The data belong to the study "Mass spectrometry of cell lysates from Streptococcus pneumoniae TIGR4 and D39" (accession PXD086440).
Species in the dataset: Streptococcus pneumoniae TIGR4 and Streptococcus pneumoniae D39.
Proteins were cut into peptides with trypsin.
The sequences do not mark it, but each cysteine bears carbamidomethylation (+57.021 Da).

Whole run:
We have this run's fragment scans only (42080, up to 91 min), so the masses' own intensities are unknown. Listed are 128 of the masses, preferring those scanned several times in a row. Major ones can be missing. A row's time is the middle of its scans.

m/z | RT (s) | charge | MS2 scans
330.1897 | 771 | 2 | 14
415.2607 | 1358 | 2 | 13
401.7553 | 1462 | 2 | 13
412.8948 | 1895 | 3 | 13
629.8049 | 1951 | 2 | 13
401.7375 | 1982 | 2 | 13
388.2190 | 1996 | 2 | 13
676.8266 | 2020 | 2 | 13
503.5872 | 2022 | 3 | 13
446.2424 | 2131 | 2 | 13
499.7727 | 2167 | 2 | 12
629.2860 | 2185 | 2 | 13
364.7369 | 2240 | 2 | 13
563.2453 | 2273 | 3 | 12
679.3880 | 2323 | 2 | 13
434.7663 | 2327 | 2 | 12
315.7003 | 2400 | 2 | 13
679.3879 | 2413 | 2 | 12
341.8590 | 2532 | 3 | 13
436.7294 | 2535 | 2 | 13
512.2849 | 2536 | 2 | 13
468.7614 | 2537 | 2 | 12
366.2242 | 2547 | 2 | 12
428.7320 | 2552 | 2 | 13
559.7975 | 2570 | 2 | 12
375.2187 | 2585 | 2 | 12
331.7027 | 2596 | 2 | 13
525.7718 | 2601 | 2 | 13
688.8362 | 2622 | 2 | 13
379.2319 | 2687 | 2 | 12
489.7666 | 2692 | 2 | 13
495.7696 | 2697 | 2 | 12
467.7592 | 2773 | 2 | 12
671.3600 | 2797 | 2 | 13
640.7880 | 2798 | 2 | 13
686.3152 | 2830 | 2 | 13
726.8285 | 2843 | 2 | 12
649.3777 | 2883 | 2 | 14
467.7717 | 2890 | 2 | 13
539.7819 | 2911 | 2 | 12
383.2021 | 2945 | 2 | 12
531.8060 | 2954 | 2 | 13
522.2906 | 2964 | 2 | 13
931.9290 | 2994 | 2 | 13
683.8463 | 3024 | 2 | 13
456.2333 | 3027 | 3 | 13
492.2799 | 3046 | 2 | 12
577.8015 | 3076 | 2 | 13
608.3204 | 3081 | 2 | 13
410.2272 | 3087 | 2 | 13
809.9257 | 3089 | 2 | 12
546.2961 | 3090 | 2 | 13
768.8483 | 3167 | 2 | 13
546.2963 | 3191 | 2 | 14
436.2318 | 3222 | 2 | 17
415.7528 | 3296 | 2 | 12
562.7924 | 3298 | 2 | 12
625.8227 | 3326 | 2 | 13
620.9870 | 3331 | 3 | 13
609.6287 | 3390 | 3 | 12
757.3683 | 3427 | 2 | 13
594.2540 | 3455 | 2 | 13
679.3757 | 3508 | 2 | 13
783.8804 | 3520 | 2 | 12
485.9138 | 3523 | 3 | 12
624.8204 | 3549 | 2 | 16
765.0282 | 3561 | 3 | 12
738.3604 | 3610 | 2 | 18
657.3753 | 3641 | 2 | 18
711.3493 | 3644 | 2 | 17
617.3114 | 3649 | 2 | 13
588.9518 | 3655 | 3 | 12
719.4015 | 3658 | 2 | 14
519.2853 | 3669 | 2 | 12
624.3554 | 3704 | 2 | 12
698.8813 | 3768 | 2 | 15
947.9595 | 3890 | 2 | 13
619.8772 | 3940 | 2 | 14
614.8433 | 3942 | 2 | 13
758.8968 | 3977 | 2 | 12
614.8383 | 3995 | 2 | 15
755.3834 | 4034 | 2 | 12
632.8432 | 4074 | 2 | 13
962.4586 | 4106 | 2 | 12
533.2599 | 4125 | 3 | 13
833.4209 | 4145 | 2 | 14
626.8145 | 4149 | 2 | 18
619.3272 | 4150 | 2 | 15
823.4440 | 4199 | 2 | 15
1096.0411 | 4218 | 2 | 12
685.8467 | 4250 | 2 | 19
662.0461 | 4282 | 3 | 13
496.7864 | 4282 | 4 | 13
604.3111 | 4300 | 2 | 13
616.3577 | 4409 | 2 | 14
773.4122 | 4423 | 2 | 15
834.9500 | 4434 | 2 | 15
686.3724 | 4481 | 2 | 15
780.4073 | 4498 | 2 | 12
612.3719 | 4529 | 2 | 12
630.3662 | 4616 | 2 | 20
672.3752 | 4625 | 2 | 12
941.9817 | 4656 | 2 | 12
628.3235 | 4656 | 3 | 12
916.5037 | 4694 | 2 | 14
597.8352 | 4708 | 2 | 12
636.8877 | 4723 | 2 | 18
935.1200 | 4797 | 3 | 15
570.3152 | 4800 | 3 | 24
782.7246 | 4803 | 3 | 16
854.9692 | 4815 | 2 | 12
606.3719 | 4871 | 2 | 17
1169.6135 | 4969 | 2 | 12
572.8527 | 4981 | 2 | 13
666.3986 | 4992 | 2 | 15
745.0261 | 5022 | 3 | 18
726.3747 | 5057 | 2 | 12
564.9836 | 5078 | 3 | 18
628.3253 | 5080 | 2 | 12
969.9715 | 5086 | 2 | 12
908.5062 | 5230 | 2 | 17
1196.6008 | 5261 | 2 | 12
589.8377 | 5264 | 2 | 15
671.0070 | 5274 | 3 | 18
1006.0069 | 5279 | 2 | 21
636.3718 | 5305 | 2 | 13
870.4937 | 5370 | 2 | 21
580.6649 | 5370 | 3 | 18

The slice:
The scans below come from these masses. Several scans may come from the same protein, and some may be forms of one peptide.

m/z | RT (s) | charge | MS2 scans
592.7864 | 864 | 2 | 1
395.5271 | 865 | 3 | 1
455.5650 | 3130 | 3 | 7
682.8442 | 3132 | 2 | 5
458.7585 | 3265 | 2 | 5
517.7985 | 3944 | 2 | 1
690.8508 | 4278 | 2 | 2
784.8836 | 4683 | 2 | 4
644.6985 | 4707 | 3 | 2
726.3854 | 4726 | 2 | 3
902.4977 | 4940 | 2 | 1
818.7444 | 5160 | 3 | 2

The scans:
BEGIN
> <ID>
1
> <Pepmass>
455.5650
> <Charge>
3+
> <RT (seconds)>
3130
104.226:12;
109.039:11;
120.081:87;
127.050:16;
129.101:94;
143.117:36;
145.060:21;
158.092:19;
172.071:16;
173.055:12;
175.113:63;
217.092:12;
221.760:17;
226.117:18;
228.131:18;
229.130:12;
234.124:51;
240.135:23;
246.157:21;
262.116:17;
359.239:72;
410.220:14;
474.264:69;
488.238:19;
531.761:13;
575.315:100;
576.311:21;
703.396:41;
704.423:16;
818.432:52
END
Top candidate: DGINFDKTDIAR (prob. 99%)
Identified fragments: 120.081 -> F immonium, 145.060 -> a2, 158.092 -> y1-NH3, 173.055 -> b2, 228.131 -> int(IN), 229.130 -> y2-NH3, 234.124 -> int(NF-CO), 246.157 -> y2, 262.116 -> int(NF), 359.239 -> y3, 474.264 -> y4, 531.761 -> y9-NH3++, 575.315 -> y5, 703.396 -> y6, 818.432 -> y7

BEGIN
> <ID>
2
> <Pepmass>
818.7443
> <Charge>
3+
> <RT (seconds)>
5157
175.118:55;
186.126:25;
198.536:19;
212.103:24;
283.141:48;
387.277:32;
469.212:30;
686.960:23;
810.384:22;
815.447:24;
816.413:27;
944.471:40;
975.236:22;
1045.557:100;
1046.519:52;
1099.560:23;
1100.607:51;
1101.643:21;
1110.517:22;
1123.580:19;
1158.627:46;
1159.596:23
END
Top candidate: NNQQETIPNAWLTEQNWLVR (prob. 90%)
Identified fragments: 175.118 -> y1, 212.103 -> int(PN), 283.141 -> int(PNA), 387.277 -> y3, 810.384 -> b7-H2O, 815.447 -> y6, 1045.557 -> y8, 1110.517 -> b10, 1158.627 -> y9

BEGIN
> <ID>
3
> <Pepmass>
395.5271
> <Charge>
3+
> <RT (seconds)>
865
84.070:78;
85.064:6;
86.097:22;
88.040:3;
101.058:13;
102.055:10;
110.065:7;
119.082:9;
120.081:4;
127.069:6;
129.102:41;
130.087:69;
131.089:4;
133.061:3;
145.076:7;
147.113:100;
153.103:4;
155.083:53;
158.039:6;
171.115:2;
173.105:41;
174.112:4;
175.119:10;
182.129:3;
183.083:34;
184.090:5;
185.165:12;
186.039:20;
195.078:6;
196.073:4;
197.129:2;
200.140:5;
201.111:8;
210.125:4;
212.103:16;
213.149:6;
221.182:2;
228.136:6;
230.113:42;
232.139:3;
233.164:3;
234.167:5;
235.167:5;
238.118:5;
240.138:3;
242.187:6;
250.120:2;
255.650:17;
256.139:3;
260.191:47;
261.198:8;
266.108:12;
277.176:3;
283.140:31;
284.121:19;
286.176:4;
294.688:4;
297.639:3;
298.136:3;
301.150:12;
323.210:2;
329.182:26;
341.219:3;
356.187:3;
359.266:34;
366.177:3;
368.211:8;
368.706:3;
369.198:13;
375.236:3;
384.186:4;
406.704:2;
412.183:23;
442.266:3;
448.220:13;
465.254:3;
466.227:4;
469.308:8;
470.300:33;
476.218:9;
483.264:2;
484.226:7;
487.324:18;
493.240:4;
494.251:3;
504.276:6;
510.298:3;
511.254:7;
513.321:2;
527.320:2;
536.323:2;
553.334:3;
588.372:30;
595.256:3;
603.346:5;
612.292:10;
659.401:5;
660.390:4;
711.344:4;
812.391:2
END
Top candidate: DGSLTVQDHGR (prob. 90%)
Identified fragments: 86.097 -> L/I immonium, 88.040 -> a1, 175.119 -> y1, 232.139 -> y2, 297.639 -> y5-H2O++, 298.136 -> y5-NH3++, 356.187 -> y6++, 369.198 -> y3, 406.704 -> y7++, 484.226 -> y4, 595.256 -> y5-NH3, 612.292 -> y5, 711.344 -> y6, 812.391 -> y7

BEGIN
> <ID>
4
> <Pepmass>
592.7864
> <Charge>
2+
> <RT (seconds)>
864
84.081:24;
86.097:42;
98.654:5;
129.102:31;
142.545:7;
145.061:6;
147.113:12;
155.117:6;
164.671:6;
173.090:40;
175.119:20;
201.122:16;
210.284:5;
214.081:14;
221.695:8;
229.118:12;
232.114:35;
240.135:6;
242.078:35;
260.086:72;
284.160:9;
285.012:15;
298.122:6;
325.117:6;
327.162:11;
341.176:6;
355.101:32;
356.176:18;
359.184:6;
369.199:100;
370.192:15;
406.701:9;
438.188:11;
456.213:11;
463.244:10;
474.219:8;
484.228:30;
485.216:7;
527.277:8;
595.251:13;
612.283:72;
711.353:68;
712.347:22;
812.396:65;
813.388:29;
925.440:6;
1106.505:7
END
Same neutral mass as scan 3, at another charge and at about the same time. Shared peaks include that scan's y1, y3, y4, y5, y6, y7 and y7++.
Top candidate: DGSLTVQDHGR (prob. 99%)
Identified fragments: 86.097 -> L/I immonium, 145.061 -> a2, 175.119 -> y1, 201.122 -> int(SL), 242.078 -> b3-H2O, 260.086 -> b3, 356.176 -> y6++, 369.199 -> y3, 406.701 -> y7++, 456.213 -> b5-H2O, 463.244 -> y8++, 474.219 -> b5, 484.228 -> y4, 595.251 -> y5-NH3, 612.283 -> y5, 711.353 -> y6, 812.396 -> y7

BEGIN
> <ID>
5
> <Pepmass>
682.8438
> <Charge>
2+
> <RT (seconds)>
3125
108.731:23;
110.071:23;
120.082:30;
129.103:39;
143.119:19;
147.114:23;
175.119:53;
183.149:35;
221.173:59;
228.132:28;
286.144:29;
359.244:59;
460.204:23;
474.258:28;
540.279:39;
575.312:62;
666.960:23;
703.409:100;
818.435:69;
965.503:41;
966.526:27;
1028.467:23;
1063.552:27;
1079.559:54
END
Same neutral mass as scan 1, in a different charge state and at about the same time. The peaks in common include that scan's y3, y4, y5, y6 and y7.
Top candidate: DGINFDKTDIAR (prob. 99%)
Identified fragments: 120.082 -> F immonium, 175.119 -> y1, 286.144 -> b3, 359.244 -> y3, 460.204 -> int(DKTD), 474.258 -> y4, 540.279 -> y9++, 575.312 -> y5, 703.409 -> y6, 818.435 -> y7, 965.503 -> y8, 1079.559 -> y9

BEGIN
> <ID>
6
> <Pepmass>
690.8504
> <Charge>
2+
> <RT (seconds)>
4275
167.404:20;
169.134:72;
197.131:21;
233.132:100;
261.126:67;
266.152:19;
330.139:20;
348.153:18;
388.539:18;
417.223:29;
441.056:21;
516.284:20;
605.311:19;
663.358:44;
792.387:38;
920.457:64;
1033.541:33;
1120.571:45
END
Top candidate: M(+15.99)LSLQEFVQNR (prob. 99%)
Identified fragments: 233.132 -> a2, 261.126 -> b2, 348.153 -> b3, 417.223 -> y3, 516.284 -> y4, 663.358 -> y5, 792.387 -> y6, 920.457 -> y7, 1033.541 -> y8, 1120.571 -> y9

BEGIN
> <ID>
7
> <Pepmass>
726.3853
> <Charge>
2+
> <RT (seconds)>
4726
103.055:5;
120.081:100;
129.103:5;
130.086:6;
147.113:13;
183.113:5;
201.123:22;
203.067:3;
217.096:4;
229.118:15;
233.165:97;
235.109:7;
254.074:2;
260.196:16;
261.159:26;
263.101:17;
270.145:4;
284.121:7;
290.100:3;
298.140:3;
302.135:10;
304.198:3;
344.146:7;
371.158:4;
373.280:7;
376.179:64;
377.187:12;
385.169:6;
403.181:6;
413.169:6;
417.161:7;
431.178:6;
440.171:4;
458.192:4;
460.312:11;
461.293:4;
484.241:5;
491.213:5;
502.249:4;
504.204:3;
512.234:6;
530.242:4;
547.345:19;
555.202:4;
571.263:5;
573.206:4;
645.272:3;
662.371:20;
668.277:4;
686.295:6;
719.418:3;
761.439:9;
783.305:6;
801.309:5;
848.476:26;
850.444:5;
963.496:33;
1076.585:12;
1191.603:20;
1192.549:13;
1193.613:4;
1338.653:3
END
Top candidate: LFDLDSVDSSIIK (prob. 99%)
Identified fragments: 120.081 -> F immonium, 129.103 -> y1-H2O, 130.086 -> y1-NH3, 147.113 -> y1, 183.113 -> int(SI-H2O), 201.123 -> int(SI), 203.067 -> int(DS), 229.118 -> int(DL), 233.165 -> a2, 235.109 -> int(FD-CO), 260.196 -> y2, 261.159 -> b2, 263.101 -> int(FD), 284.121 -> int(DSV-H2O), 302.135 -> int(DSV), 344.146 -> int(DLD), 373.280 -> y3, 403.181 -> int(DSSI), 417.161 -> int(DSVD), 431.178 -> int(DLDS), 460.312 -> y4, 491.213 -> int(FDLD), 547.345 -> y5, 662.371 -> y6, 761.439 -> y7, 848.476 -> y8, 963.496 -> y9, 1076.585 -> y10, 1191.603 -> y11

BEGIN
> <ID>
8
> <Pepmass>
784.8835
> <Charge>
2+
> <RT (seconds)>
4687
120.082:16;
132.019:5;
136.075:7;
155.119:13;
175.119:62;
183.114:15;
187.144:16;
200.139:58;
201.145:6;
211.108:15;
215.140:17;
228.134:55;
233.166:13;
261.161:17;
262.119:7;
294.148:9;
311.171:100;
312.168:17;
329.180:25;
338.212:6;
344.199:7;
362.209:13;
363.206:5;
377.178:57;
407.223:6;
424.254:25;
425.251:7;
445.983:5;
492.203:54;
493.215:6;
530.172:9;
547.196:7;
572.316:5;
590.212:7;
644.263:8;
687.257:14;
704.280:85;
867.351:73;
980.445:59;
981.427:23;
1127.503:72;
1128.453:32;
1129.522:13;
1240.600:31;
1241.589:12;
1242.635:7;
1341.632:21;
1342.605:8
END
Top candidate: NLTLFLYPDDSDR (prob. 99%)
Identified fragments: 120.082 -> F immonium, 136.075 -> Y immonium, 175.119 -> y1, 187.144 -> int(LT-CO), 200.139 -> a2, 201.145 -> a2 M+1, 211.108 -> b2-NH3, 215.140 -> int(LT), 228.134 -> b2, 233.166 -> int(LF-CO), 261.161 -> int(LF), 311.171 -> b3-H2O, 329.180 -> b3, 344.199 -> int(TLF-H2O), 362.209 -> int(TLF), 377.178 -> y3, 424.254 -> b4-H2O, 492.203 -> y4, 530.172 -> int(PDDSD), 572.316 -> b5-NH3, 590.212 -> y5-NH3, 687.257 -> y6-NH3, 704.280 -> y6, 867.351 -> y7, 980.445 -> y8, 1127.503 -> y9, 1240.600 -> y10, 1341.632 -> y11

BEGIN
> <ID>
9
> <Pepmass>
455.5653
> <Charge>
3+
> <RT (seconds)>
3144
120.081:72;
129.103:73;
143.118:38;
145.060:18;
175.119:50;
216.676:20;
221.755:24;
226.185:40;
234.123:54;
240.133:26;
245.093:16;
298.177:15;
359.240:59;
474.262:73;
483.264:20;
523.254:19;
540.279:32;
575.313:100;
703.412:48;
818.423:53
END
Same precursor as scan 1 and at about the same time. Shared peaks include that scan's y3, y4, y5, y6 and y7.
Top candidate: DGINFDKTDIAR (prob. 99%)
Identified fragments: 120.081 -> F immonium, 145.060 -> a2, 175.119 -> y1, 359.240 -> y3, 474.262 -> y4, 483.264 -> y8++, 540.279 -> y9++, 575.313 -> y5, 703.412 -> y6, 818.423 -> y7

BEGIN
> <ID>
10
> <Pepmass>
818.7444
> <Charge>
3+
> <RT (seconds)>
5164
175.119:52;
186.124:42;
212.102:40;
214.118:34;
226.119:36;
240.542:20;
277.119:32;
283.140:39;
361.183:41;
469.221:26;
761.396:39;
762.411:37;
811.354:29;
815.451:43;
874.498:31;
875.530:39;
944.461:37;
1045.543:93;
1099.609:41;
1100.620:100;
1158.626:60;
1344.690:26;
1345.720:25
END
Same precursor as scan 2 and at about the same time. Shared peaks include that scan's y1, y6, y8 and y9.
Top candidate: NNQQETIPNAWLTEQNWLVR (prob. 90%)
Identified fragments: 175.119 -> y1, 283.140 -> int(PNA), 469.221 -> int(PNAW), 811.354 -> b7-NH3, 815.451 -> y6, 1045.543 -> y8, 1158.626 -> y9

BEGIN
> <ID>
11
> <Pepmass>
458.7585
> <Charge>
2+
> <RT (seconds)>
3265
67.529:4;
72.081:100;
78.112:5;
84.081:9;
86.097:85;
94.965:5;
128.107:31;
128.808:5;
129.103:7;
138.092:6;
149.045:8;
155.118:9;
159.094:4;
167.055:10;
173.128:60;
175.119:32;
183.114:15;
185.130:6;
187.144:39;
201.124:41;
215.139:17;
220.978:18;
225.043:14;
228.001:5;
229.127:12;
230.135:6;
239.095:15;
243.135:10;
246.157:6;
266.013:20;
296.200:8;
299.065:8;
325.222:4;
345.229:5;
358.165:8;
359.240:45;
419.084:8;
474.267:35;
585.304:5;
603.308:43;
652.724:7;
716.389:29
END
Top candidate: VTIEDLAR (prob. 99%)
Identified fragments: 72.081 -> V immonium, 86.097 -> L/I immonium, 173.128 -> a2, 175.119 -> y1, 183.114 -> b2-H2O, 185.130 -> int(LA), 187.144 -> int(TI-CO), 201.124 -> b2, 215.139 -> int(TI), 229.127 -> y2-NH3, 243.135 -> int(IE), 246.157 -> y2, 296.200 -> b3-H2O, 359.240 -> y3, 474.267 -> y4, 585.304 -> y5-H2O, 603.308 -> y5, 716.389 -> y6

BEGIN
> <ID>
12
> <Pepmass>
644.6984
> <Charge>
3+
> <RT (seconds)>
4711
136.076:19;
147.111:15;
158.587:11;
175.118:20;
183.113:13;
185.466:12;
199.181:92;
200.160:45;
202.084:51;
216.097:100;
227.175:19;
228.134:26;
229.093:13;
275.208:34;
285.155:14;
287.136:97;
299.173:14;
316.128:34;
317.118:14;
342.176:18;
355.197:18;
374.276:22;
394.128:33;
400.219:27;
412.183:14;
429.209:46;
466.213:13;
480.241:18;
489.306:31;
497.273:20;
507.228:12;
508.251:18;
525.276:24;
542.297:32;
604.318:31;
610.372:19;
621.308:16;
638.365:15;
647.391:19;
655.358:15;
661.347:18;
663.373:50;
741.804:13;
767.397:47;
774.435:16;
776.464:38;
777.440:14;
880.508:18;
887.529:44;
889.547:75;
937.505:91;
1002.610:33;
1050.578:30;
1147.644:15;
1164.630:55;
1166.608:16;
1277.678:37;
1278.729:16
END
Top candidate: LLSNNLINLGLYDDVKK (prob. 99%)
Identified fragments: 136.076 -> Y immonium, 147.111 -> y1, 199.181 -> a2, 227.175 -> b2, 275.208 -> y2, 285.155 -> int(NLG), 316.128 -> int(SNN), 342.176 -> int(NNL), 374.276 -> y3, 394.128 -> int(YDD), 429.209 -> int(LSNN), 489.306 -> y4, 525.276 -> b5-NH3, 542.297 -> b5, 604.318 -> y5, 767.397 -> y6, 937.505 -> y8, 1050.578 -> y9, 1164.630 -> y10

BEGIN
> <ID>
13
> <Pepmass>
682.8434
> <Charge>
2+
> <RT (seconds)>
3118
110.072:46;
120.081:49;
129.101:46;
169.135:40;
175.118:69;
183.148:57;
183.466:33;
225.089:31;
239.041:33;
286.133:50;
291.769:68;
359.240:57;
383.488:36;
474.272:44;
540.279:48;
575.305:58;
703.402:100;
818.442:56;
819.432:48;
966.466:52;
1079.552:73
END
Same precursor as scan 5 and at about the same time. Recurring here: scan 5's y1, y3, y5, y6, y7, y9 and y9++.
Top candidate: DGINFDKTDIAR (prob. 99%)
Identified fragments: 120.081 -> F immonium, 175.118 -> y1, 359.240 -> y3, 474.272 -> y4, 540.279 -> y9++, 575.305 -> y5, 703.402 -> y6, 818.442 -> y7, 1079.552 -> y9

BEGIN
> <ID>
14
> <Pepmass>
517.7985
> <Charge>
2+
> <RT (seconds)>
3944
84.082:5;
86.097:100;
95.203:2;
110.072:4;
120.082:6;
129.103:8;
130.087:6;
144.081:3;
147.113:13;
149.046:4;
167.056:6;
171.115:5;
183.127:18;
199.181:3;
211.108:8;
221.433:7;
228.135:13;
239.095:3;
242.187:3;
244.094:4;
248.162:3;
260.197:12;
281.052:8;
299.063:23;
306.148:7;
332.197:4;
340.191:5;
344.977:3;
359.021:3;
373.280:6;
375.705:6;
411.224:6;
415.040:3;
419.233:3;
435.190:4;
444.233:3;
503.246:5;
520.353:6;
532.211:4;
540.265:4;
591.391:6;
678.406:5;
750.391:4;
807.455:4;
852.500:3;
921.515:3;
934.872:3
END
Top candidate: LNESAFLLK (prob. 99%)
Identified fragments: 84.082 -> K-NH3 immonium, 86.097 -> L/I immonium, 120.082 -> F immonium, 129.103 -> y1-H2O, 130.087 -> y1-NH3, 147.113 -> y1, 211.108 -> b2-NH3, 228.135 -> b2, 242.187 -> y2-H2O, 244.094 -> int(NE), 260.197 -> y2, 332.197 -> int(AFL), 373.280 -> y3, 435.190 -> int(ESAF), 520.353 -> y4, 591.391 -> y5, 678.406 -> y6, 807.455 -> y7, 921.515 -> y8

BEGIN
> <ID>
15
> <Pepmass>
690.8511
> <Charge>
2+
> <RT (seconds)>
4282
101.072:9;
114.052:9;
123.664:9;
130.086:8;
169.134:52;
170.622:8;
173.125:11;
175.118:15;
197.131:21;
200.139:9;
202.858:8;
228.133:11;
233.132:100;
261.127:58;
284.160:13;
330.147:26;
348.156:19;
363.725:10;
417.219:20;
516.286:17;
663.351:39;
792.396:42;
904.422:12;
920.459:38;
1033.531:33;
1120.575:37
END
Same precursor as scan 6 and at about the same time. Recurring here: scan 6's b3, y3, y4, y5, y6, y7, y8 and y9.
Top candidate: M(+15.99)LSLQEFVQNR (prob. 99%)
Identified fragments: 101.072 -> Q immonium, 175.118 -> y1, 200.139 -> int(VQ-CO), 228.133 -> int(VQ), 233.132 -> a2, 261.127 -> b2, 284.160 -> b3-CH4SO, 330.147 -> b3-H2O, 348.156 -> b3, 417.219 -> y3, 516.286 -> y4, 663.351 -> y5, 792.396 -> y6, 920.459 -> y7, 1033.531 -> y8, 1120.575 -> y9

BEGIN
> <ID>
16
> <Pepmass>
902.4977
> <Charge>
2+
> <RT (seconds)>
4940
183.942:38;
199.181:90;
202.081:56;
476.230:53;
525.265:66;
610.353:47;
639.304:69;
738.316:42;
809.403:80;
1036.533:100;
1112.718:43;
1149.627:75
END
Against scan 12, the neutral mass is about 128.09 Da lighter. Moved by the same mass: scan 12's y5 to 476.230 (y4 here), y6 to 639.304 (y5 here), y8 to 809.403 (y7 here), y10 to 1036.533 (y9 here).
Top candidate: LLSNNLINLGLYDDVK (prob. 90%)
Identified fragments: 199.181 -> a2, 202.081 -> int(SN), 476.230 -> y4, 525.265 -> b5-NH3, 639.304 -> y5, 809.403 -> y7, 1036.533 -> y9, 1149.627 -> y10

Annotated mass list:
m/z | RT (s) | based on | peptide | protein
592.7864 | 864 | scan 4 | DGSLTVQDHGR | parE
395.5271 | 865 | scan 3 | DGSLTVQDHGR | parE
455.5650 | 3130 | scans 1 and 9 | DGINFDKTDIAR | malP
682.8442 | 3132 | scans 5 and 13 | DGINFDKTDIAR | malP
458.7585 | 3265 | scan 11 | VTIEDLAR | parE
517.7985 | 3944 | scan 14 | LNESAFLLK | parE
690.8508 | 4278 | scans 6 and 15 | M(+15.99)LSLQEFVQNR | malP
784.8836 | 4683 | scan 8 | NLTLFLYPDDSDR | malP
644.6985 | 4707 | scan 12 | LLSNNLINLGLYDDVKK | malP
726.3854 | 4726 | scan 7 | LFDLDSVDSSIIK | malP
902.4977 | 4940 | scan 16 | LLSNNLINLGLYDDVK | malP
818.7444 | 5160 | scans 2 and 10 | NNQQETIPNAWLTEQNWLVR | malP

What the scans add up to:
- Scans 1, 2, 5, 6, 7, 8, 9, 10, 12, 13, 15 and 16: 7 peptides of Maltodextrin phosphorylase (malP, P29849). These scans cover residues 1-11, 60-76, 138-157 and 193-230 of its 752 residues.
- Scans 3, 4, 11 and 14: 3 peptides of DNA topoisomerase 4 subunit B (parE, Q59961). These scans cover residues 71-81, 197-205 and 606-613 of its 647 residues.